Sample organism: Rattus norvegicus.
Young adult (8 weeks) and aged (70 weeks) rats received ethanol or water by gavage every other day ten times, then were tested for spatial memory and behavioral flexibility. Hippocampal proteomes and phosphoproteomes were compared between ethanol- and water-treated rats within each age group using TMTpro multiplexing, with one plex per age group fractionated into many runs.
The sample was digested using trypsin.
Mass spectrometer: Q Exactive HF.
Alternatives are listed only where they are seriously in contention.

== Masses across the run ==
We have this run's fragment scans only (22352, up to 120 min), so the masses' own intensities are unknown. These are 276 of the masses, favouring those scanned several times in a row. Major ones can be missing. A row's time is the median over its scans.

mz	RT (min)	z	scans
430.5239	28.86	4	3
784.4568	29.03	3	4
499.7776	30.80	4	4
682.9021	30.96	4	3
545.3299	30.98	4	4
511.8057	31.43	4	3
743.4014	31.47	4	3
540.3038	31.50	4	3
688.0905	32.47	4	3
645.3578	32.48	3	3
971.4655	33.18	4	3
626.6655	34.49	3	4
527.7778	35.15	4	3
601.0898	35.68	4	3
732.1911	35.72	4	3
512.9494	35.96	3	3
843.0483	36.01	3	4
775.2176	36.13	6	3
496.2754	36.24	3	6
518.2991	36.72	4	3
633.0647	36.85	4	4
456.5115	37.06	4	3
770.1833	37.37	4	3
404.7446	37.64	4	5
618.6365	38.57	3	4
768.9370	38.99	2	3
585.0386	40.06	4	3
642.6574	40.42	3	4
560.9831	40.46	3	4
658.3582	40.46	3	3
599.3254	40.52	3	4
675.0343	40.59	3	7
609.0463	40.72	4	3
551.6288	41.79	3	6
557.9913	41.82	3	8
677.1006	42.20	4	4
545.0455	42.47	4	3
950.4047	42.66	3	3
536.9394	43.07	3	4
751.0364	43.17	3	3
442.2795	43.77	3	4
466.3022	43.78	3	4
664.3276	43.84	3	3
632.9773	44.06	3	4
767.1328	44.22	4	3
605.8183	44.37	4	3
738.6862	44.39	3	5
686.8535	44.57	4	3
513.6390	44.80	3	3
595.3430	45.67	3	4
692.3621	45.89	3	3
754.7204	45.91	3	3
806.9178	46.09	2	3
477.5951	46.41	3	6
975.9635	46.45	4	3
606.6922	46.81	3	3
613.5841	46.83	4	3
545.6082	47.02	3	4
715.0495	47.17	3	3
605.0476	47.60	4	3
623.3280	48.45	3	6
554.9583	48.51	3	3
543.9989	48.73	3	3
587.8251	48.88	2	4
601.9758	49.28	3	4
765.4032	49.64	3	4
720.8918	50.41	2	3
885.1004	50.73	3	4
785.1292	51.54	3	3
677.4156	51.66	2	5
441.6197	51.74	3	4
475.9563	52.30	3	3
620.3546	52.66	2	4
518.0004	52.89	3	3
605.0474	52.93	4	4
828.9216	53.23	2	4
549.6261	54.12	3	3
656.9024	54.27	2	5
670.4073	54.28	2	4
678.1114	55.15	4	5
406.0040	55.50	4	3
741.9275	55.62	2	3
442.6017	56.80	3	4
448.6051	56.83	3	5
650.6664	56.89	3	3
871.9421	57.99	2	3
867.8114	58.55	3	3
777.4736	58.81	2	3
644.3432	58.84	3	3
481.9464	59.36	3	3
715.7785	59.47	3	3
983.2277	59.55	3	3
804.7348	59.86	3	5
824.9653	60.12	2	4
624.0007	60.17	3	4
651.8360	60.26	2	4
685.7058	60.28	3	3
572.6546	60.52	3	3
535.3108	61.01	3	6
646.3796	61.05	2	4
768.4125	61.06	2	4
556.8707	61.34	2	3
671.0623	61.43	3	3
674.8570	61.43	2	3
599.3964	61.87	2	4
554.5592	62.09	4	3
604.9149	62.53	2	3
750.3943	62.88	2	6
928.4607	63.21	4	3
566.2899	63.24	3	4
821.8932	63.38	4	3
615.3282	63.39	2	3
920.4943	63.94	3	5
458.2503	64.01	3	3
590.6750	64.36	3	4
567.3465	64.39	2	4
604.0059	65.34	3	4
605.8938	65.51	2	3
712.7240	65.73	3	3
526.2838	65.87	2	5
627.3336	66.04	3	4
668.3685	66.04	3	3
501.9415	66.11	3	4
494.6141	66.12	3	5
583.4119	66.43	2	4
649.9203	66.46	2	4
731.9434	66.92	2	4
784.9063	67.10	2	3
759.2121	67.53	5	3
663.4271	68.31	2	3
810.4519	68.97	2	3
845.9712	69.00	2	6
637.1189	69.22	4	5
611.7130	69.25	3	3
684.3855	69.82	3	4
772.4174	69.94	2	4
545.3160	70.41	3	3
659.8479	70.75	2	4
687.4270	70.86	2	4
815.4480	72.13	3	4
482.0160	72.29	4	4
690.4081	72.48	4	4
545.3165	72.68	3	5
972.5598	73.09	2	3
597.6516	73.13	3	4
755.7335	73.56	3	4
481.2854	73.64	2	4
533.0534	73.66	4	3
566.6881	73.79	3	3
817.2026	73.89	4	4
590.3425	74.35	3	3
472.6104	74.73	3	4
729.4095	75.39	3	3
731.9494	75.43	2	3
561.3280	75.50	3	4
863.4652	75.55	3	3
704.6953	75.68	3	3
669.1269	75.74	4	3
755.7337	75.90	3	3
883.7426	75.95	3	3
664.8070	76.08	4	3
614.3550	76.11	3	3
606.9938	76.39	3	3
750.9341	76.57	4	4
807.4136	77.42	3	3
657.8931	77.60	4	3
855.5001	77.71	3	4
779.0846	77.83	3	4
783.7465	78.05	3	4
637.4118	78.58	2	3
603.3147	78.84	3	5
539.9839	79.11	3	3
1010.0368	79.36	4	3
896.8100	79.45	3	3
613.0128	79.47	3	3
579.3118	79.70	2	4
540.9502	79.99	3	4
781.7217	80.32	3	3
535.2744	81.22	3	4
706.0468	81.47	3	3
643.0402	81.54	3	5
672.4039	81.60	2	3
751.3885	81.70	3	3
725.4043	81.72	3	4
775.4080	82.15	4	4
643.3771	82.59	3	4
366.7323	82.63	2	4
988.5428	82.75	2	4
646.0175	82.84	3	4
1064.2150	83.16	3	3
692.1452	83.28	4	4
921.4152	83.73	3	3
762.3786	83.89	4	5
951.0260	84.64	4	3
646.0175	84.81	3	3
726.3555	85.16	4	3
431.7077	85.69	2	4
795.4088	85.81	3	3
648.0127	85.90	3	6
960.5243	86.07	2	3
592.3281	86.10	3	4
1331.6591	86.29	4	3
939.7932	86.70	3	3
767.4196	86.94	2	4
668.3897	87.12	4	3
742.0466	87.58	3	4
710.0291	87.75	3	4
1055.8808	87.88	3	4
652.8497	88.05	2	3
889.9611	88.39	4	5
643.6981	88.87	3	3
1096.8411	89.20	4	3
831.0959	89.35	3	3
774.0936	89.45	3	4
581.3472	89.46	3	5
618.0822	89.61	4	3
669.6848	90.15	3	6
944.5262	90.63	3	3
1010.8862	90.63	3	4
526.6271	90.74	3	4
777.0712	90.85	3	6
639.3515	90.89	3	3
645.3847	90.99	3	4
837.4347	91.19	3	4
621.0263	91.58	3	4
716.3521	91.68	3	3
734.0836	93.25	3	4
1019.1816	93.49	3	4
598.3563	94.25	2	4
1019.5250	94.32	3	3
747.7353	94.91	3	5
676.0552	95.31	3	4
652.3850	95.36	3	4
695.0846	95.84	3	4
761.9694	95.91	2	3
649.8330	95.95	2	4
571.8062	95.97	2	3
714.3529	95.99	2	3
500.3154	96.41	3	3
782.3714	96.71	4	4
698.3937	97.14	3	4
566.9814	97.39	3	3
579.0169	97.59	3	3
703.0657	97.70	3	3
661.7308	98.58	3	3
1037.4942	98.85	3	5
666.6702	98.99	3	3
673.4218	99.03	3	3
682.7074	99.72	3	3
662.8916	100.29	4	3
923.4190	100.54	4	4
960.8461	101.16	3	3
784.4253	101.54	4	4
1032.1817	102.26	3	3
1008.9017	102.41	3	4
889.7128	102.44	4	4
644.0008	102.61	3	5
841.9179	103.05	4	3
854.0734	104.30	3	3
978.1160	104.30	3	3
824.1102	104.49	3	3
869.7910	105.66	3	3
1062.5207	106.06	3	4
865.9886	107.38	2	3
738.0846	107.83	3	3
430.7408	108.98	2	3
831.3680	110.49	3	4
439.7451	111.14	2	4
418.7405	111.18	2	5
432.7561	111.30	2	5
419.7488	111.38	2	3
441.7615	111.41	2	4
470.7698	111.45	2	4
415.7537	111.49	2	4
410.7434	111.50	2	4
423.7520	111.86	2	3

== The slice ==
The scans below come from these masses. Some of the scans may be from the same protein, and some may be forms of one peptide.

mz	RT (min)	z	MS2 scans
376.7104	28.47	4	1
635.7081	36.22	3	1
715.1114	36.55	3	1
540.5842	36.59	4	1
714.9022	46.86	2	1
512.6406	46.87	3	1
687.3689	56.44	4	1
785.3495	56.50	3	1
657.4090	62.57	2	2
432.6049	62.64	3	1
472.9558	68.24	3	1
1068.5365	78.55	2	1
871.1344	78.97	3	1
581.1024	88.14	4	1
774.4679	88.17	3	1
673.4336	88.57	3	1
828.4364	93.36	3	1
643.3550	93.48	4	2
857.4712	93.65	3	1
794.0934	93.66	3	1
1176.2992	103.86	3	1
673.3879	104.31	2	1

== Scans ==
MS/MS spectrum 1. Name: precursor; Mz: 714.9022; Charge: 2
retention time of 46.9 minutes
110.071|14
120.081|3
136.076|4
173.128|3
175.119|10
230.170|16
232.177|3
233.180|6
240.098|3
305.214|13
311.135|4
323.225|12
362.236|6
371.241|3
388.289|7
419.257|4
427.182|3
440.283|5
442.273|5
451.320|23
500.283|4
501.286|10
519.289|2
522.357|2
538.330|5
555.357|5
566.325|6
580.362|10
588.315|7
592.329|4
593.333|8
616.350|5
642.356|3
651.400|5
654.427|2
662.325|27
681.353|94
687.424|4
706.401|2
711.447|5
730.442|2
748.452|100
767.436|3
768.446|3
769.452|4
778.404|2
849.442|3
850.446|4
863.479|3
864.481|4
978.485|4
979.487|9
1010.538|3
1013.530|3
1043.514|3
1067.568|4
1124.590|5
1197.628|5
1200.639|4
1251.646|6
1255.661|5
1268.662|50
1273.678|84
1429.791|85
What it could be: {"[TMTpro]-GGFDPAEK[TMTpro]": "99%"}
From: LIM and senescent cell antigen-like-containing domain protein (RGD1560732_predicted, A6K3T2)
Identified fragments: imm(F) at 120.08, intact tag at 305.21, b1 at 362.24, b2 at 419.26, y1 at 451.32, a3 at 538.33, b3 at 566.33, y2 at 580.36, y3 at 651.40, b4 at 681.35, y4-H2O at 730.44, y4 at 748.45, b5 at 778.40, b6 at 849.44, y5 at 863.48, b7 at 978.49, y6 at 1010.54, y7 at 1067.57

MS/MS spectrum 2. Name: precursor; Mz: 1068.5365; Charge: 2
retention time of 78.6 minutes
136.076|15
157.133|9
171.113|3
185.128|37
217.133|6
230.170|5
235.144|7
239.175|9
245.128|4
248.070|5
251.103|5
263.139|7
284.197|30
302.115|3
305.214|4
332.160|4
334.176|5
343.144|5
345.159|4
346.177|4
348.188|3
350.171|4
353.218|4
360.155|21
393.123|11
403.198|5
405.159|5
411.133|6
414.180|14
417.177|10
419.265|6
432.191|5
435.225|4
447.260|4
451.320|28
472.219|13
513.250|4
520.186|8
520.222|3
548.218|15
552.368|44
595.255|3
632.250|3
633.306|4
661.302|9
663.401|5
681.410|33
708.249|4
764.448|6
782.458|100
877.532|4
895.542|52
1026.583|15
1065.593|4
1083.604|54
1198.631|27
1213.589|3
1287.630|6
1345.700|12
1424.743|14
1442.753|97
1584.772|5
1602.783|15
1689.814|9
What it could be: {"IAVYSC[Carbamidomethyl]PFDGMITETK[TMTpro]": "99%"}
From: T-complex protein 1 subunit theta (Cct8, D4ACB8)
Identified fragments: imm(Y) at 136.08, a2 at 157.13, int AV at 171.11, b2 at 185.13, int PF-CO at 217.13, int VY-CO at 235.14, int PF at 245.13, int SC[Carbamidomethyl] at 248.07, int YS at 251.10, int VY at 263.14, b3 at 284.20, intact tag at 305.21, int VYS-H2O at 332.16, int AVY at 334.18, int MIT at 346.18, int VYS at 350.17, int PFD at 360.16, int YSC[Carbamidomethyl]-H2O at 393.12, int GMIT at 403.20, int C[Carbamidomethyl]PF at 405.16, int YSC[Carbamidomethyl] at 411.13, int PFDG at 417.18, a4 at 419.27, b4 at 447.26, y1 at 451.32, int C[Carbamidomethyl]PFD at 520.19, int PFDGM at 548.22, y2 at 552.37, int PFDGMI at 661.30, y3-H2O at 663.40, y3 at 681.41, y4-H2O at 764.45, y4 at 782.46, y5-H2O at 877.53, y5 at 895.54, y6 at 1026.58, y7-H2O at 1065.59, y7 at 1083.60, y8 at 1198.63, y9 at 1345.70, y10-H2O at 1424.74, y10 at 1442.75, y11-H2O at 1584.77, y11 at 1602.78, y12 at 1689.81

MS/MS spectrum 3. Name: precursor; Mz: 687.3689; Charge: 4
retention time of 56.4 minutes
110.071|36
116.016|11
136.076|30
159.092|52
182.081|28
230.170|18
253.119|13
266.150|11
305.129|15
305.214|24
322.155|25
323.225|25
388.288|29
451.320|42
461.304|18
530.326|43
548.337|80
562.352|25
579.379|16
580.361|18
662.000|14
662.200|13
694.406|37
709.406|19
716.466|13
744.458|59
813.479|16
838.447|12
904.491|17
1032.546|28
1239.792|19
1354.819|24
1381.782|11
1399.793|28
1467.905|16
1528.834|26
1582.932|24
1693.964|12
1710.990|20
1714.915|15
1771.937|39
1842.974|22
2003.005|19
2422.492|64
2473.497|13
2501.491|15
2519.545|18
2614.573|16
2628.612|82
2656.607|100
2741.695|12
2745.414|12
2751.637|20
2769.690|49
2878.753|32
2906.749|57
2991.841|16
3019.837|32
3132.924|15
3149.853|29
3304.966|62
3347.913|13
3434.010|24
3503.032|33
What it could be: {"[TMTpro]-GVSPVC[Carbamidomethyl]AGWEK[TMTpro]EEEEK[TMTpro]": "99%"}
From: Cx9C motif-containing protein 4 (Cmc4, A6KNC3)
Identified fragments: imm(W) at 159.09, intact tag at 305.21, y1 at 451.32, b2 at 461.30, b3-H2O at 530.33, b3 at 548.34, y2-H2O at 562.35, y2 at 580.36, y3 at 709.41, a5 at 716.47, b5 at 744.46, y4 at 838.45, b6 at 904.49, b8 at 1032.55, y6-H2O at 1381.78, y6 at 1399.79, y7 at 1528.83, y8 at 1714.92, y9 at 1771.94, y10 at 1842.97, y11 at 2003.01

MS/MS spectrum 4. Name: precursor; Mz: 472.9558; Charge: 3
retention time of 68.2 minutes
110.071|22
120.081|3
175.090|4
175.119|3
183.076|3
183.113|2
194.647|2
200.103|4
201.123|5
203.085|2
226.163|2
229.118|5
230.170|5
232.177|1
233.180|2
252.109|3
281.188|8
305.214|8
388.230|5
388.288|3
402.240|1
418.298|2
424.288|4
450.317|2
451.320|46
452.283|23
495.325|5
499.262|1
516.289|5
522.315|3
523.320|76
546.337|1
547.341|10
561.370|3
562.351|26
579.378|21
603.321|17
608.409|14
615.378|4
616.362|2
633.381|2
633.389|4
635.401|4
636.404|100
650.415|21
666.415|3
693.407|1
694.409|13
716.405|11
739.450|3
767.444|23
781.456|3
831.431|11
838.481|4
What it could be: {"[TMTpro]-FALMAQK[TMTpro]": "99%"}
From: Complex I assembly factor ACAD9, mitochondrial (Acad9, B1WC61)
Identified fragments: imm(F) at 120.08, int MA-CO at 175.09, int AQ at 200.10, int MA at 203.09, y1(2+) at 226.16, intact tag at 305.21, a1 at 424.29, y1 at 451.32, b1 at 452.28, a2 at 495.33, b2 at 523.32, y2-H2O at 561.37, y2-NH3 at 562.35, y2 at 579.38, a3 at 608.41, y3-NH3 at 633.39, b3 at 636.40, y3 at 650.42, a4 at 739.45, b4 at 767.44, y4 at 781.46, b5 at 838.48

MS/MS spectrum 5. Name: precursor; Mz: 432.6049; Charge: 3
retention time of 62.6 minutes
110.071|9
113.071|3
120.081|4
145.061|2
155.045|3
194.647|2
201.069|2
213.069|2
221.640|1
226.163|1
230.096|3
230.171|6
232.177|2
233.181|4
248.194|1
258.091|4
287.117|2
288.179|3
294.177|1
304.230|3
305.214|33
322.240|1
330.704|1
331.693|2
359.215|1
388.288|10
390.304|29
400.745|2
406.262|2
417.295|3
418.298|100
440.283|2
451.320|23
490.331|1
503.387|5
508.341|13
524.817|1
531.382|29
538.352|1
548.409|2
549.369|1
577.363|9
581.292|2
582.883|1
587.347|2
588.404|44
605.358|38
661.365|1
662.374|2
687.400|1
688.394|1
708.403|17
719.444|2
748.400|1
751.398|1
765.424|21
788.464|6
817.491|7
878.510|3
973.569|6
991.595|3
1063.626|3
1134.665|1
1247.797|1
What it could be: {"[TMTpro]-LLGMS[Dehydrated]GK[TMTpro]": "90%"}
From: Nucleophosmin (Npm1, P13084)
Identified fragments: int MS[Dehydrated] at 201.07, y1(2+) at 226.16, int GMS[Dehydrated] at 258.09, intact tag at 305.21, a1 at 390.30, b1 at 418.30, y1 at 451.32, y2-H2O at 490.33, a2 at 503.39, y2 at 508.34, b2 at 531.38, y3 at 577.36, b3 at 588.40, y4 at 708.40, b4 at 719.44, y5-NH3 at 748.40, y5 at 765.42, b5 at 788.46, y6 at 878.51

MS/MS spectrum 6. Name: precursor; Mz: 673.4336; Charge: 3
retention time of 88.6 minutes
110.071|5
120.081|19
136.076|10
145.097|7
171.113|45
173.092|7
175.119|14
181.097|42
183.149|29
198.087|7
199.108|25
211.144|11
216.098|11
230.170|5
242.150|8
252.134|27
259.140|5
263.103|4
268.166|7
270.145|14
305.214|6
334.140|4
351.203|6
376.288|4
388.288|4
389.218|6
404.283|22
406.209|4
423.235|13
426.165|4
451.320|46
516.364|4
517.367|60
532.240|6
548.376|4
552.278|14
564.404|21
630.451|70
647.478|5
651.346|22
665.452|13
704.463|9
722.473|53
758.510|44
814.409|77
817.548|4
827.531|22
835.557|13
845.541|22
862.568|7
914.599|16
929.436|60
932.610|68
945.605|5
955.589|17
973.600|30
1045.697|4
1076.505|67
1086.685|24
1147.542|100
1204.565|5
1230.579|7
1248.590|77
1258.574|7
What it could be: {"[TMTpro]-VIIQSQLPIGTLK[TMTpro]": "50%", "[TMTpro]-VILQSQLPIGTLK[TMTpro]": "50%"}
I/L variants: identical fragment masses.
From: Macrophage colony-stimulating factor 1 receptor (Csf1r, Q00495)
Identified fragments, assuming the first: int IG at 171.11, int LP-CO at 183.15, int QS-H2O at 198.09, int LP at 211.14, int QS at 216.10, int IQ at 242.15, int PIG at 268.17, intact tag at 305.21, a1 at 376.29, b1 at 404.28, y1 at 451.32, b2 at 517.37, y2 at 564.40, b3 at 630.45, y3 at 665.45, y4-H2O at 704.46, y4 at 722.47, b4 at 758.51, y5-H2O at 817.55, b5-H2O at 827.53, y5 at 835.56, b5 at 845.54, y6-H2O at 914.60, y6 at 932.61, a6 at 945.61, b6-H2O at 955.59, b6 at 973.60, y7 at 1045.70, b7 at 1086.69

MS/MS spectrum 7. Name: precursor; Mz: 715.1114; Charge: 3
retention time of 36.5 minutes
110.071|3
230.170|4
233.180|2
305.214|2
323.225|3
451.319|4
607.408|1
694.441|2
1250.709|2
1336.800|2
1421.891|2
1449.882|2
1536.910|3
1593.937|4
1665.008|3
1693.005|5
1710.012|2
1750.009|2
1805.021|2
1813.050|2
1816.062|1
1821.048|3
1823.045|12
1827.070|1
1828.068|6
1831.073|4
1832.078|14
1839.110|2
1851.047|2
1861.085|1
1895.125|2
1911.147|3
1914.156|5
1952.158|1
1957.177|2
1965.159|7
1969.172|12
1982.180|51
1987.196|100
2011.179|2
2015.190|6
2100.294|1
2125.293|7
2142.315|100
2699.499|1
What it could be: {"[TMTpro]-K[TMTpro]RPMSQISGVK[TMTpro]": "90%"}
From: 3',5'-cyclic-AMP phosphodiesterase 4D (Pde4d, P14270)
Identified fragments: intact tag at 305.21, y1 at 451.32, y3 at 607.41, y4 at 694.44, y9 at 1250.71, b6 at 1336.80, a7 at 1421.89, b7 at 1449.88, b8 at 1536.91, b9 at 1593.94, a10 at 1665.01, b10 at 1693.01

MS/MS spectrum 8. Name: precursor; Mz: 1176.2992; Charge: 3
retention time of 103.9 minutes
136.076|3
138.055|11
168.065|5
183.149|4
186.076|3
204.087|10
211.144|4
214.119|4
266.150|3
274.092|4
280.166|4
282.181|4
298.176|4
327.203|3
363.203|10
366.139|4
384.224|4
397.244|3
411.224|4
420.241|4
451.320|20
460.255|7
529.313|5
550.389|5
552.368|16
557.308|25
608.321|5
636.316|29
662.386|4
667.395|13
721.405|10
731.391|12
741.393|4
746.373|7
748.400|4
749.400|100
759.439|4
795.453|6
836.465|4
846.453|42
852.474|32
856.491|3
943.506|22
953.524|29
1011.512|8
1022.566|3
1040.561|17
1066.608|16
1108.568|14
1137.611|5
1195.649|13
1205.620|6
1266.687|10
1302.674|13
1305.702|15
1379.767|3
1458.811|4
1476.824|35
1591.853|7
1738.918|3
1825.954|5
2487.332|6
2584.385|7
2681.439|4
What it could be: {"[TMTpro]-DSELPPPPPAPSLVSFDPLAELTGQDTK[TMTpro]": "99%"}
From: TNFAIP3-interacting protein 1 (Tnip1, A6HEJ9)
Identified fragments: int LP-CO at 183.15, int LP at 211.14, int PPA at 266.15, int PSL-H2O at 280.17, int PLA at 282.18, int PSL at 298.18, int PPPA at 363.20, int PSLV at 397.24, int PLAE at 411.22, b1 at 420.24, y1 at 451.32, int PPPPA at 460.26, y2 at 552.37, int PPPPPA at 557.31, a3 at 608.32, b3 at 636.32, y3 at 667.40, a4 at 721.41, b4-H2O at 731.39, b4 at 749.40, y4 at 795.45, b5 at 846.45, y5 at 852.47, b6 at 943.51, y6 at 953.52, b7 at 1040.56, y7 at 1066.61, b8 at 1137.61, y8 at 1195.65, y9 at 1266.69, b10 at 1305.70, y10 at 1379.77, y11-H2O at 1458.81, y11 at 1476.82, y12 at 1591.85, y13 at 1738.92, y14 at 1825.95, y21 at 2487.33, y22 at 2584.39, y23 at 2681.44

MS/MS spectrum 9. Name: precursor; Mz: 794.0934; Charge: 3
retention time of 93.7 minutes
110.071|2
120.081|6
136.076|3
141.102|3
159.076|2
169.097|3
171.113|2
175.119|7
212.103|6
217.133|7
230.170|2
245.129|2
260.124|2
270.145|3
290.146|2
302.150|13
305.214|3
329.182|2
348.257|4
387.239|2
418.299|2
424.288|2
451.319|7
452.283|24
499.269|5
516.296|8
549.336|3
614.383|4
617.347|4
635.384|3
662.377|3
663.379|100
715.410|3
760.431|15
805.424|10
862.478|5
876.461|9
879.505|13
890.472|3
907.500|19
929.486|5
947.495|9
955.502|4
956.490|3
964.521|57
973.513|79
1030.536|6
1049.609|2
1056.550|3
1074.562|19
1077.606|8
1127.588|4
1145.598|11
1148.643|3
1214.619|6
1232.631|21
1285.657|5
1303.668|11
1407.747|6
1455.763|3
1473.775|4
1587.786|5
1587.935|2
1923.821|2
What it could be: {"[TMTpro]-FPNPFGLASATPATSTPMIR": "99%"}
From: Dihydropyrimidine dehydrogenase [NADP(+)] (Dpyd, O89000)
Identified fragments: imm(F) at 120.08, int PA-CO at 141.10, int AS at 159.08, int PA at 169.10, int GL at 171.11, y1 at 175.12, int PN at 212.10, int PF-CO at 217.13, int PF at 245.13, int SAT at 260.12, int ATP at 270.15, int PFG at 302.15, intact tag at 305.21, int GLAS at 329.18, a1 at 424.29, b1 at 452.28, y4-NH3 at 499.27, y4 at 516.30, b2 at 549.34, y5 at 617.35, a3 at 635.38, b3 at 663.38, b4 at 760.43, y7 at 805.42, y8 at 876.46, a5 at 879.51, b5-NH3 at 890.47, b5 at 907.50, b6-NH3 at 947.50, y9-H2O at 955.50, y9-NH3 at 956.49, b6 at 964.52, y9 at 973.51, a7 at 1049.61, y10-H2O at 1056.55, y10 at 1074.56, b7 at 1077.61, y11-H2O at 1127.59, y11 at 1145.60, b8 at 1148.64, y12-H2O at 1214.62, y12 at 1232.63, y13-H2O at 1285.66, y13 at 1303.67, b11 at 1407.75, y15-H2O at 1455.76, y15 at 1473.78

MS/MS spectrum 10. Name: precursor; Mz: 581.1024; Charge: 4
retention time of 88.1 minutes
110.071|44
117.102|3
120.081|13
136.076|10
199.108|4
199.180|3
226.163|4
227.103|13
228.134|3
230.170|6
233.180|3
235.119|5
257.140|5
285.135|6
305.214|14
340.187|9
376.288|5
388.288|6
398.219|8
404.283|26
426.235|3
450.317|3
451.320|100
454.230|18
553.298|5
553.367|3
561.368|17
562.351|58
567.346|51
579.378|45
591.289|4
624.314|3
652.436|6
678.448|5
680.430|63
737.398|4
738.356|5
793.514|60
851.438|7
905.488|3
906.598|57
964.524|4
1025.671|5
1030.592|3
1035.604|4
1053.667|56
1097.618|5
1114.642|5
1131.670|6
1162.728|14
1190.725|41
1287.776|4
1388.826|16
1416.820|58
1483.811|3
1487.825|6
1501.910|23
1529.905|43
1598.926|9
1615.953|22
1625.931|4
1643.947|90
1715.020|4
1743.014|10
What it could be: {"[TMTpro]-VYIIIFHPELNVQK[TMTpro]": "99%"}
From: Metabotropic glutamate receptor 7 (Grm7, P35400)
Identified fragments: imm(H) at 110.07, imm(F) at 120.08, imm(Y) at 136.08, int PE-CO at 199.11, y1(2+) at 226.16, int PE at 227.10, int LN at 228.13, int HP at 235.12, int FH-CO at 257.14, int FH at 285.14, intact tag at 305.21, int PEL at 340.19, a1 at 376.29, int IFH at 398.22, b1 at 404.28, y1 at 451.32, int PELN at 454.23, int PELNV at 553.30, y2-H2O at 561.37, y2-NH3 at 562.35, b2 at 567.35, y2 at 579.38, a3 at 652.44, y3 at 678.45, b3 at 680.43, b4 at 793.51, b5 at 906.60, a6 at 1025.67, b6 at 1053.67, y7-NH3 at 1114.64, y7 at 1131.67, a7 at 1162.73, b7 at 1190.73, b8 at 1287.78, a9 at 1388.83, b9 at 1416.82, a10 at 1501.91, b10 at 1529.91, a11 at 1615.95, b11-H2O at 1625.93, b11 at 1643.95, a12 at 1715.02, b12 at 1743.01

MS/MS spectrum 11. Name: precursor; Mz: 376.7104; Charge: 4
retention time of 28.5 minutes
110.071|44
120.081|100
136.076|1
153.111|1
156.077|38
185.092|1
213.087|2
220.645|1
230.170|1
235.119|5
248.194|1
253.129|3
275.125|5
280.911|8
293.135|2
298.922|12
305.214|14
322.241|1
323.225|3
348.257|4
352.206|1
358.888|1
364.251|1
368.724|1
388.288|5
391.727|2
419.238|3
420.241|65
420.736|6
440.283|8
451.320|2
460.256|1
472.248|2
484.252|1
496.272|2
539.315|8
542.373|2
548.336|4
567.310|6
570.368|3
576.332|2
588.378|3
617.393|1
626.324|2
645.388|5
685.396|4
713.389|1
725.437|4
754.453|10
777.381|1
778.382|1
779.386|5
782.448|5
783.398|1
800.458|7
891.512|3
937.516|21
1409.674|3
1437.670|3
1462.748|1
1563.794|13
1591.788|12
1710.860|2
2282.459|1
What it could be: {"[TMTpro]-DFPDK[TMTpro]HH": "99%"}
From: NADH dehydrogenase [ubiquinone] 1 beta subcomplex subunit 6 (Ndufb6, A6IIR1)
Identified fragments: imm(H) at 110.07, imm(F) at 120.08, y1 at 156.08, int PD-CO at 185.09, int PD at 213.09, y2-H2O at 275.13, y2 at 293.14, intact tag at 305.21, b1 at 420.24, y4(2+) at 420.74, y5-H2O(2+) at 460.26, a2 at 539.32, int K[TMTpro]H-CO at 542.37, int DK[TMTpro] at 548.34, b2 at 567.31, int K[TMTpro]H at 570.37, int PDK[TMTpro] at 645.39, int DK[TMTpro]H at 685.40, y3 at 725.44, b4 at 779.39, int PDK[TMTpro]H at 782.45, y5 at 937.52

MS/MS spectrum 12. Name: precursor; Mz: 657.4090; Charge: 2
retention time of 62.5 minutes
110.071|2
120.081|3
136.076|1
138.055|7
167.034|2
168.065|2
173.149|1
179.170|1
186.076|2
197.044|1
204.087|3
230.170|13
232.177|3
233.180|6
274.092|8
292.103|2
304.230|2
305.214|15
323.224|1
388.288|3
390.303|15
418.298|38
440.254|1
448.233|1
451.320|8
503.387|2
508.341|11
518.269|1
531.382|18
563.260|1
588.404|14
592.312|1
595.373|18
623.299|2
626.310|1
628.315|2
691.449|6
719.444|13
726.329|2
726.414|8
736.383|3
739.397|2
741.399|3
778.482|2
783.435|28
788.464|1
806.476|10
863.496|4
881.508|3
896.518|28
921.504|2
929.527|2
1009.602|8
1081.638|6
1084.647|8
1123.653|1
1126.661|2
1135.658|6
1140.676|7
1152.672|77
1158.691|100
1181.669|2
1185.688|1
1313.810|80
Against scan 5, this peptide measures about 18.01 Da heavier. Recurring here: that scan's b1, b2, b3, b4, y1 and y2. Moved by the same mass: scan 5's b5 to 806.48, y3 to 595.37, y4 to 726.41, y5 to 783.44, y6 to 896.52.
What it could be: {"[TMTpro]-LLGMSGK[TMTpro]": "99%"}
From: Nucleophosmin (Npm1, P13084)
Identified fragments: intact tag at 305.21, a1 at 390.30, b1 at 418.30, y6-NH3(2+) at 440.25, y1 at 451.32, a2 at 503.39, y2 at 508.34, b2 at 531.38, b3 at 588.40, y3 at 595.37, a4 at 691.45, b4 at 719.44, y4 at 726.41, a5 at 778.48, y5 at 783.44, b5-H2O at 788.46, b5 at 806.48, b6 at 863.50, y6 at 896.52, p at 1313.81

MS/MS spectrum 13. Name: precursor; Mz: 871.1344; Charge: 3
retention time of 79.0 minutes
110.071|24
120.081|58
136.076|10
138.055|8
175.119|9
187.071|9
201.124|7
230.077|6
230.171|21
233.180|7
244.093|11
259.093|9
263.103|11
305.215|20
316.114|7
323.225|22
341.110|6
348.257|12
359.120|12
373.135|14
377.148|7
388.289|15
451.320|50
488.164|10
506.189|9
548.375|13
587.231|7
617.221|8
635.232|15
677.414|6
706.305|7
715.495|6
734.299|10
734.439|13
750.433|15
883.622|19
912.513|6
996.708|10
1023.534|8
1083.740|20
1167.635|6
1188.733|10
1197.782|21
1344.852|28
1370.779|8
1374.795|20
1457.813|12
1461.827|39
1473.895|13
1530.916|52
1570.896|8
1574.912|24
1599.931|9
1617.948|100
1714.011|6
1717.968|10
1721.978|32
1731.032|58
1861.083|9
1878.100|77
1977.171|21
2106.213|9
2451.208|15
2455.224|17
What it could be: {"FDGGEEVFLSGEFNSLK[TMTpro]K[TMTpro]": "99%"}
From: 2,4-dienoyl-CoA reductase [(3E)-enoyl-CoA-producing], mitochondrial (Decr1, Q64591)
Identified fragments: imm(F) at 120.08, int GE at 187.07, int LS at 201.12, int DGG at 230.08, int GGE at 244.09, int EE at 259.09, b2 at 263.10, intact tag at 305.22, int GEE at 316.11, int DGGE at 359.12, int GGEE at 373.14, b4 at 377.15, y1 at 451.32, b5 at 506.19, b6-H2O at 617.22, b6 at 635.23, a7 at 706.31, b7 at 734.30, y2 at 883.62, y3 at 996.71, y4 at 1083.74, y5 at 1197.78, y6 at 1344.85, y7 at 1473.90, y8 at 1530.92, y9-H2O at 1599.93, y9 at 1617.95, y10-NH3 at 1714.01, y10 at 1731.03, y11-NH3 at 1861.08, y11 at 1878.10, y12 at 1977.17, y13 at 2106.21

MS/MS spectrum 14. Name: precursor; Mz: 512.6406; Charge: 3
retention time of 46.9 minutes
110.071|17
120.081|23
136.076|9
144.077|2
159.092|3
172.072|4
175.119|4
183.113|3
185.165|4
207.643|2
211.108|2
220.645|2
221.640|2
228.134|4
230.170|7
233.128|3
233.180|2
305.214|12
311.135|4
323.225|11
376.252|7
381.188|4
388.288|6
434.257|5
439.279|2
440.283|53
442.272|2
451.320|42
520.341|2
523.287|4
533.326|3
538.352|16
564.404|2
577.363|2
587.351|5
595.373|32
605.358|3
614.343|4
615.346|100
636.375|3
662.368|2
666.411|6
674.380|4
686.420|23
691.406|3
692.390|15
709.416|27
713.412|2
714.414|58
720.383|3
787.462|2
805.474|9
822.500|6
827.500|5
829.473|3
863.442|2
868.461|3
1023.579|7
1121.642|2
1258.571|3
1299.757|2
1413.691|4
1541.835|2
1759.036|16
What it could be: {"[TMTpro]-YFVLNGSK[TMTpro]": "99%"}
From: Complex I assembly factor ACAD9, mitochondrial (Acad9, B1WC61)
Identified fragments: imm(F) at 120.08, imm(Y) at 136.08, int NG-CO at 144.08, int NG at 172.07, int LN at 228.13, intact tag at 305.21, a1 at 440.28, y1 at 451.32, y2-H2O at 520.34, y2 at 538.35, y3-H2O at 577.36, a2 at 587.35, y3 at 595.37, b2 at 615.35, a3 at 686.42, y4-H2O at 691.41, y4-NH3 at 692.39, y4 at 709.42, b3 at 714.41, y5-NH3 at 805.47, y5 at 822.50, b4 at 827.50

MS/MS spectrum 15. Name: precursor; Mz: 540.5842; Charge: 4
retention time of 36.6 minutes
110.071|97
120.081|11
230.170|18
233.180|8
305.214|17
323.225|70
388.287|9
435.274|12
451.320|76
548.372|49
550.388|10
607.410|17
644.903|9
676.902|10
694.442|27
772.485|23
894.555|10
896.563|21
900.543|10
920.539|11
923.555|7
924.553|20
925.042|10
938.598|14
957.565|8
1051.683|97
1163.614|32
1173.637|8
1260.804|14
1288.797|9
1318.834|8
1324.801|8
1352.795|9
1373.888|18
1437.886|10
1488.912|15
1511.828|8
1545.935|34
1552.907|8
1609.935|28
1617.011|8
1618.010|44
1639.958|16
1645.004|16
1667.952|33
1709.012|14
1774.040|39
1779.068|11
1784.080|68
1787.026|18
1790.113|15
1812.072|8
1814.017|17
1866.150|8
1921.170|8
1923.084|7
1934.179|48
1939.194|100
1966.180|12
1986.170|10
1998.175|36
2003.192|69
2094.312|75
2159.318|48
Relative to scan 7, this peptide measures about 16.00 Da heavier. Shared peaks include that scan's y1, y3 and y4. Shifted by that mass: that scan's b6 to 1352.80, b8 to 1552.91, b9 to 1609.94, b10 to 1709.01.
What it could be: {"[TMTpro]-K[TMTpro]RPM[Oxidation]SQISGVK[TMTpro]": "90%"}
From: 3',5'-cyclic-AMP phosphodiesterase 4D (Pde4d, P14270)
Identified fragments: intact tag at 305.21, y1 at 451.32, y2 at 550.39, y3 at 607.41, b6(2+) at 676.90, y4 at 694.44, b6-CH4SO at 1288.80, a6 at 1324.80, b6 at 1352.80, b8-CH4SO at 1488.91, b9-CH4SO at 1545.94, b8 at 1552.91, b9 at 1609.94, b10-CH4SO at 1645.00, b10 at 1709.01, p at 2159.32

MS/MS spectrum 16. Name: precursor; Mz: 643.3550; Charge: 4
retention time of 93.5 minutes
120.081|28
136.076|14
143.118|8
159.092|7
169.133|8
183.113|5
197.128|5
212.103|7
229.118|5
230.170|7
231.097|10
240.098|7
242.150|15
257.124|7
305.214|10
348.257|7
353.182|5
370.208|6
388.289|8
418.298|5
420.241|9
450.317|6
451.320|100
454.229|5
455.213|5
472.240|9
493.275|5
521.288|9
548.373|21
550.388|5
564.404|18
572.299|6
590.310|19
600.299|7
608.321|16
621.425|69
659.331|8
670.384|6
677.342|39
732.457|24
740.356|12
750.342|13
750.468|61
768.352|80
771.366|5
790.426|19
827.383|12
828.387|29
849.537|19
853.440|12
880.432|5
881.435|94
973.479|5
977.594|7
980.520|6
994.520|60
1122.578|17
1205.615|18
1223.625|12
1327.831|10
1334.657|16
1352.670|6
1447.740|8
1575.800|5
What it could be: {"[TMTpro]-DTSC[Carbamidomethyl]LLQTELQQVEGLK[TMTpro]": "99%"}
From: RUN and FYVE domain-containing protein 1 (Rufy1, F1LR42)
Identified fragments: int VE at 229.12, int TE at 231.10, int LQ at 242.15, int QQ at 257.12, intact tag at 305.21, int LQQ at 370.21, b1 at 420.24, y1 at 451.32, int LQTE at 472.24, b2 at 521.29, y2 at 564.40, b3-H2O at 590.31, b3 at 608.32, y3 at 621.43, y4-H2O at 732.46, a4 at 740.36, b4-H2O at 750.34, y4 at 750.47, b4 at 768.35, y5 at 849.54, a5 at 853.44, b5 at 881.44, y6 at 977.59, b6 at 994.52, b7 at 1122.58, b8-H2O at 1205.62, b8 at 1223.63, b9-H2O at 1334.66, b9 at 1352.67, b10-H2O at 1447.74, b11-H2O at 1575.80

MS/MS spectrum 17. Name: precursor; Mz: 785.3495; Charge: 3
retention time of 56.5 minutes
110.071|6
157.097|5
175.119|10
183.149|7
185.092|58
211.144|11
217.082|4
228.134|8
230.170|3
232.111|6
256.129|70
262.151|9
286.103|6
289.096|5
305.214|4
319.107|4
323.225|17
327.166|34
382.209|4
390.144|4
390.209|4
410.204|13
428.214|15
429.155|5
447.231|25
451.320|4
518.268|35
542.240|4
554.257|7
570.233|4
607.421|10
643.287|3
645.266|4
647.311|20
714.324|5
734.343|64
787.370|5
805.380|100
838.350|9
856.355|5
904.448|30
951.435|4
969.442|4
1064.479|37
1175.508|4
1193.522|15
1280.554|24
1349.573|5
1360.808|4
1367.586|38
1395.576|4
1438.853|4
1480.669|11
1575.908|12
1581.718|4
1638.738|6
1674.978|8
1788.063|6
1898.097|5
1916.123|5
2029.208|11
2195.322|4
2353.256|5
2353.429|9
What it could be: {"[Acetyl]-AAAATC[Carbamidomethyl]GAGTLSSEC[Carbamidomethyl]VASEAGQSR": "99%"}
From: Elongator complex protein 4 (Elp4, F1M086)
Identified fragments: a2 at 157.10, y1 at 175.12, b2 at 185.09, int SE at 217.08, a3 at 228.13, b3 at 256.13, y2 at 262.15, int C[Carbamidomethyl]GA at 289.10, int TC[Carbamidomethyl]G at 319.11, b4 at 327.17, int ATC[Carbamidomethyl]G at 390.14, y3 at 390.21, b5-H2O at 410.20, b5 at 428.21, y4 at 447.23, y5 at 518.27, b6-H2O at 570.23, b7 at 645.27, y6 at 647.31, y7 at 734.34, y8-H2O at 787.37, y8 at 805.38, b10-H2O at 856.36, y9 at 904.45, b11-H2O at 969.44, y10 at 1064.48, y11-H2O at 1175.51, y11 at 1193.52, y12 at 1280.55, y13-H2O at 1349.57, y13 at 1367.59, y14 at 1480.67, y15 at 1581.72, y16 at 1638.74

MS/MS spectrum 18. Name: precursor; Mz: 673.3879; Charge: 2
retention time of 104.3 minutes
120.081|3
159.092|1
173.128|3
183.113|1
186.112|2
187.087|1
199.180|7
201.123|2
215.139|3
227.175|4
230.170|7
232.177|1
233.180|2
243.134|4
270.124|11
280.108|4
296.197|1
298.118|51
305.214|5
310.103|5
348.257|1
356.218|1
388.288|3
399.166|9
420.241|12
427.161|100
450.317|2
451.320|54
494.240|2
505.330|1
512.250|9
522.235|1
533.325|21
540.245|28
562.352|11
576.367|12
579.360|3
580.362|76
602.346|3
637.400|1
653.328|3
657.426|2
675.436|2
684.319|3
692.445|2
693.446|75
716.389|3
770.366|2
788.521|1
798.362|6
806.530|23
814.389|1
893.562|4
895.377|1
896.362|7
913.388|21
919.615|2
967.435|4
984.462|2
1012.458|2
What it could be: no reliable match

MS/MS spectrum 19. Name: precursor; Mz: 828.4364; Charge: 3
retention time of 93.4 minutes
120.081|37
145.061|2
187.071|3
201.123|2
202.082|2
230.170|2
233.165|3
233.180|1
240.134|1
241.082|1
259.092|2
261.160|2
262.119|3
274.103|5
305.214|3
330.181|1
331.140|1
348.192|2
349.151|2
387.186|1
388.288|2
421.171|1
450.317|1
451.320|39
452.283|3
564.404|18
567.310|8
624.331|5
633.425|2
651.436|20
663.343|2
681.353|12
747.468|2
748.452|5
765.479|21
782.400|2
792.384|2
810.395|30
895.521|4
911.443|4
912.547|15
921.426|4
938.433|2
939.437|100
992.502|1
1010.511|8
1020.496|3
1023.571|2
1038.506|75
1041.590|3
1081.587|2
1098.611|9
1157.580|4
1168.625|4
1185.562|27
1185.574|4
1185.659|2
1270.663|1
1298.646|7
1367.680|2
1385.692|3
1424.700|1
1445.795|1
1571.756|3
What it could be: {"[TMTpro]-FDGGEEVFLSGEFNSLK[TMTpro]": "99%"}
From: 2,4-dienoyl-CoA reductase [(3E)-enoyl-CoA-producing], mitochondrial (Decr1, Q64591)
Identified fragments: imm(F) at 120.08, int SG at 145.06, int GE at 187.07, int LS at 201.12, int NS at 202.08, int FL-CO at 233.17, int EE-H2O at 241.08, int EE at 259.09, int FL at 261.16, int FN at 262.12, int SGE at 274.10, intact tag at 305.21, int FLS-H2O at 330.18, int FNS-H2O at 331.14, int FLS at 348.19, int FNS at 349.15, int LSGE at 387.19, int SGEF at 421.17, y1 at 451.32, b1 at 452.28, y2 at 564.40, b2 at 567.31, b3 at 624.33, y3-H2O at 633.43, y3 at 651.44, b4-H2O at 663.34, b4 at 681.35, y4-H2O at 747.47, y4-NH3 at 748.45, y4 at 765.48, a5 at 782.40, b5-H2O at 792.38, b5 at 810.40, y5-NH3 at 895.52, a6 at 911.44, y5 at 912.55, b6-H2O at 921.43, b6 at 939.44, a7 at 1010.51, b7-H2O at 1020.50, y6-H2O at 1023.57, b7 at 1038.51, y6 at 1041.59, y7-NH3 at 1081.59, y7 at 1098.61, a8 at 1157.58, y8-NH3 at 1168.63, b8 at 1185.57, b10-H2O at 1367.68, b10 at 1385.69, b11-H2O at 1424.70, y10 at 1445.80, b12 at 1571.76

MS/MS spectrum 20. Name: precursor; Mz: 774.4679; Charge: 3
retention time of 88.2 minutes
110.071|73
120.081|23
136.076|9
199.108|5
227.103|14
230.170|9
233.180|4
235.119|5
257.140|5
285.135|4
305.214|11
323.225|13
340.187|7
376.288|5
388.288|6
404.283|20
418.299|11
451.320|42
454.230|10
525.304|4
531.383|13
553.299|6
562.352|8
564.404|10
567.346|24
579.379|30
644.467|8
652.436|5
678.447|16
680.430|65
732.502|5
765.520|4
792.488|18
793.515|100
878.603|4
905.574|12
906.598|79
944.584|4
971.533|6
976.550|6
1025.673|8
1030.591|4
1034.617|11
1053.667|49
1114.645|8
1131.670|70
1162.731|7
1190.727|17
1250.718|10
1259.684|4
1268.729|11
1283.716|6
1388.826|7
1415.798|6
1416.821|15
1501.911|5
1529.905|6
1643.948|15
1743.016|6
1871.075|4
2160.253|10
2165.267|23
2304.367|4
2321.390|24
Same neutral mass as scan 10, at another charge and at about the same time. The peaks in common include scan 10's b9, b10, b11, b12, y1, y2, y3 and y7.
What it could be: {"[TMTpro]-VYIIIFHPELNVQK[TMTpro]": "99%"}
From: Metabotropic glutamate receptor 7 (Grm7, P35400)
Identified fragments: imm(H) at 110.07, imm(F) at 120.08, imm(Y) at 136.08, int PE-CO at 199.11, int PE at 227.10, int HP at 235.12, int FH-CO at 257.14, int FH at 285.14, intact tag at 305.21, int PEL at 340.19, a1 at 376.29, b1 at 404.28, y1 at 451.32, int PELN at 454.23, int PELNV at 553.30, y2-NH3 at 562.35, b2 at 567.35, y2 at 579.38, a3 at 652.44, y3 at 678.45, b3 at 680.43, a4 at 765.52, y4 at 792.49, b4 at 793.52, a5 at 878.60, y5 at 905.57, b5 at 906.60, a6 at 1025.67, y6 at 1034.62, b6 at 1053.67, y7-NH3 at 1114.65, y7 at 1131.67, a7 at 1162.73, b7 at 1190.73, y8-H2O at 1250.72, y8 at 1268.73, a9 at 1388.83, y9 at 1415.80, b9 at 1416.82, a10 at 1501.91, b10 at 1529.91, b11 at 1643.95, b12 at 1743.02, b13 at 1871.08, p at 2321.39

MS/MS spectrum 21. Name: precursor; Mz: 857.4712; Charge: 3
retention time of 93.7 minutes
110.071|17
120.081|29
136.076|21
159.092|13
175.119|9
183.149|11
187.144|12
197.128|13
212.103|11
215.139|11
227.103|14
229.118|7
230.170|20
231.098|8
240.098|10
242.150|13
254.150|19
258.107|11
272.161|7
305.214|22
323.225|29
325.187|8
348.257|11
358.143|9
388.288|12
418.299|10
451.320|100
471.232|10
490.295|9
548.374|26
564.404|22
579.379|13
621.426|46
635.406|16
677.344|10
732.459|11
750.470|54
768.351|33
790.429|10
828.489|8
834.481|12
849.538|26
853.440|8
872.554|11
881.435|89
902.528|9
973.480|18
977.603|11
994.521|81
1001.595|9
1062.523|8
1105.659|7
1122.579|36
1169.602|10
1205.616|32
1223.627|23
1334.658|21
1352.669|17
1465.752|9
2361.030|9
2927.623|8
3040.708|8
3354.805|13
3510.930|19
Same neutral mass as scan 16, at another charge and at about the same time. Recurring here: that scan's b8, b9, y1, y2, y3, y4, y5 and y6.
What it could be: {"[TMTpro]-DTSC[Carbamidomethyl]LLQTELQQVEGLK[TMTpro]": "99%"}
From: RUN and FYVE domain-containing protein 1 (Rufy1, F1LR42)
Identified fragments: int VE at 229.12, int TE at 231.10, int LQ at 242.15, intact tag at 305.21, y1 at 451.32, y2 at 564.40, y3 at 621.43, y4-H2O at 732.46, y4 at 750.47, b4 at 768.35, y5 at 849.54, a5 at 853.44, b5 at 881.44, y6 at 977.60, b6 at 994.52, y7 at 1105.66, b7 at 1122.58, b8-H2O at 1205.62, b8 at 1223.63, b9-H2O at 1334.66, b9 at 1352.67, b10 at 1465.75

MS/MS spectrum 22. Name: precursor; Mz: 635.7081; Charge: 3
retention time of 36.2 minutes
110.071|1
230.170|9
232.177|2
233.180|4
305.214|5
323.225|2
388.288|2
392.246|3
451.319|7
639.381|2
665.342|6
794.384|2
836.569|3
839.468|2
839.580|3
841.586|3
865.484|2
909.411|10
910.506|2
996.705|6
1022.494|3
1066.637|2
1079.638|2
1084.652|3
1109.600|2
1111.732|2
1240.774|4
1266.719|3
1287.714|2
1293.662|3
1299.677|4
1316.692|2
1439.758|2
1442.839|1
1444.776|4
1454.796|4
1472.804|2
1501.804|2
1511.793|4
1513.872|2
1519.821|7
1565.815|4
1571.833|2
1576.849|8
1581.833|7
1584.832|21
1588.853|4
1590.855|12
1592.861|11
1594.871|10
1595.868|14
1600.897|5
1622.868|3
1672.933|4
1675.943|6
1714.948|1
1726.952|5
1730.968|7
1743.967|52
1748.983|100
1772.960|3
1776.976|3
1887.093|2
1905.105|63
What it could be: {"[TMTpro]-SASDEDLK[TMTpro]K[TMTpro]": "90%"}
From: DnaJ (Hsp40) homolog, subfamily B, member 12 (Dnajb12, Q5FVC4)
Identified fragments: intact tag at 305.21, b1 at 392.25, y1 at 451.32, b4 at 665.34, b5 at 794.38, b6 at 909.41, y3 at 996.71, b7 at 1022.49, y4 at 1111.73, y5 at 1240.77, y7 at 1442.84, b8 at 1454.80, y8 at 1513.87, p at 1905.11

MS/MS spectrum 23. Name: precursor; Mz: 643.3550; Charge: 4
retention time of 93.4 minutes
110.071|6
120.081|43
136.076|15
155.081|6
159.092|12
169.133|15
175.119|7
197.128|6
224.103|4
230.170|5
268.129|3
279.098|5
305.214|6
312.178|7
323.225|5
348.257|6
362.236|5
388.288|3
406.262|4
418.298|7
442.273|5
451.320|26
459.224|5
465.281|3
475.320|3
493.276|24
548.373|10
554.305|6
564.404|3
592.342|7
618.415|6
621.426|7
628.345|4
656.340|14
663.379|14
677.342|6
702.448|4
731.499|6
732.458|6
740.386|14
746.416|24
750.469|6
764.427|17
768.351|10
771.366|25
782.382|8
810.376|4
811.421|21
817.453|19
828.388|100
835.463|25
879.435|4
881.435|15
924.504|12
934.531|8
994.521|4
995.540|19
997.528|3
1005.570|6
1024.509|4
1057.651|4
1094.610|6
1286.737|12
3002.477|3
Same precursor as scan 16 and at about the same time. Shared peaks include that scan's b4, b5, b6, y1, y2, y3 and y4.
What it could be: {"[TMTpro]-DTSC[Carbamidomethyl]LLQTELQQVEGLK[TMTpro]": "90%"}
From: RUN and FYVE domain-containing protein 1 (Rufy1, F1LR42)
Identified fragments: intact tag at 305.21, y1 at 451.32, y2 at 564.40, y3 at 621.43, y4-H2O at 732.46, y4 at 750.47, b4 at 768.35, b5 at 881.44, b6 at 994.52

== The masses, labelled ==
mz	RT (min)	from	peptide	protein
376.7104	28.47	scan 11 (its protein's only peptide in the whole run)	[TMTpro]-DFPDK[TMTpro]HH	Ndufb6 (rests on one peptide)
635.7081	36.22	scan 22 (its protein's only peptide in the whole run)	[TMTpro]-SASDEDLK[TMTpro]K[TMTpro]	Dnajb12 (rests on one peptide)
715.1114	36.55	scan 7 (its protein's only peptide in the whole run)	[TMTpro]-K[TMTpro]RPMSQISGVK[TMTpro]	Pde4d (rests on one peptide)
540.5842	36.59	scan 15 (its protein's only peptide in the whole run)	[TMTpro]-K[TMTpro]RPM[Oxidation]SQISGVK[TMTpro]	Pde4d (rests on one peptide)
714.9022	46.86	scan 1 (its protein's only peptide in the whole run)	[TMTpro]-GGFDPAEK[TMTpro]	LIM and senescent cell antigen-like-containing domain protein (A6K3T2) (rests on one peptide)
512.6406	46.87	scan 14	[TMTpro]-YFVLNGSK[TMTpro]	Acad9
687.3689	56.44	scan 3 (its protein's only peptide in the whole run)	[TMTpro]-GVSPVC[Carbamidomethyl]AGWEK[TMTpro]EEEEK[TMTpro]	Cmc4 (rests on one peptide)
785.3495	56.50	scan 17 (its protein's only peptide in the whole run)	[Acetyl]-AAAATC[Carbamidomethyl]GAGTLSSEC[Carbamidomethyl]VASEAGQSR	Elp4 (rests on one peptide)
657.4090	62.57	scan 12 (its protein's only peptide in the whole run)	[TMTpro]-LLGMSGK[TMTpro]	Npm1 (rests on one peptide)
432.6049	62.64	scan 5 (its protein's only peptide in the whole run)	[TMTpro]-LLGMS[Dehydrated]GK[TMTpro]	Npm1 (rests on one peptide)
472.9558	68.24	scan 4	[TMTpro]-FALMAQK[TMTpro]	Acad9
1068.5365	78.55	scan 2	IAVYSC[Carbamidomethyl]PFDGMITETK[TMTpro]	Cct8
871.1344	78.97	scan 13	FDGGEEVFLSGEFNSLK[TMTpro]K[TMTpro]	Decr1
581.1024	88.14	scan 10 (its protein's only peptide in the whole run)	[TMTpro]-VYIIIFHPELNVQK[TMTpro]	Grm7 (rests on one peptide)
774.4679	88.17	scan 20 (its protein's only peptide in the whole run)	[TMTpro]-VYIIIFHPELNVQK[TMTpro]	Grm7 (rests on one peptide)
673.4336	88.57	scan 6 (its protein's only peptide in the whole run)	[TMTpro]-VIIQSQLPIGTLK[TMTpro] (I or L uncertain)	Csf1r (rests on one peptide)
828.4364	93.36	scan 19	[TMTpro]-FDGGEEVFLSGEFNSLK[TMTpro]	Decr1
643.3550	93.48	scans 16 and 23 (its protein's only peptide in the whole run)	[TMTpro]-DTSC[Carbamidomethyl]LLQTELQQVEGLK[TMTpro]	Rufy1 (rests on one peptide)
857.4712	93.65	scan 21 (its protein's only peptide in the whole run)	[TMTpro]-DTSC[Carbamidomethyl]LLQTELQQVEGLK[TMTpro]	Rufy1 (rests on one peptide)
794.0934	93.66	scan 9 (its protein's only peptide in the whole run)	[TMTpro]-FPNPFGLASATPATSTPMIR	Dpyd (rests on one peptide)
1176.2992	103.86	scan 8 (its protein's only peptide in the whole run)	[TMTpro]-DSELPPPPPAPSLVSFDPLAELTGQDTK[TMTpro]	Tnip1 (rests on one peptide)
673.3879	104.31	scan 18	unknown	-

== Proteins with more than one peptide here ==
- Scans 4 and 14: 2 peptides of Complex I assembly factor ACAD9, mitochondrial (Acad9, B1WC61). These scans cover residues 208-215 and 350-356 of its 625 residues.
- Scans 13 and 19: 2 peptides of 2,4-dienoyl-CoA reductase [(3E)-enoyl-CoA-producing], mitochondrial (Decr1, Q64591). These scans cover residues 299-316 of its 335 residues.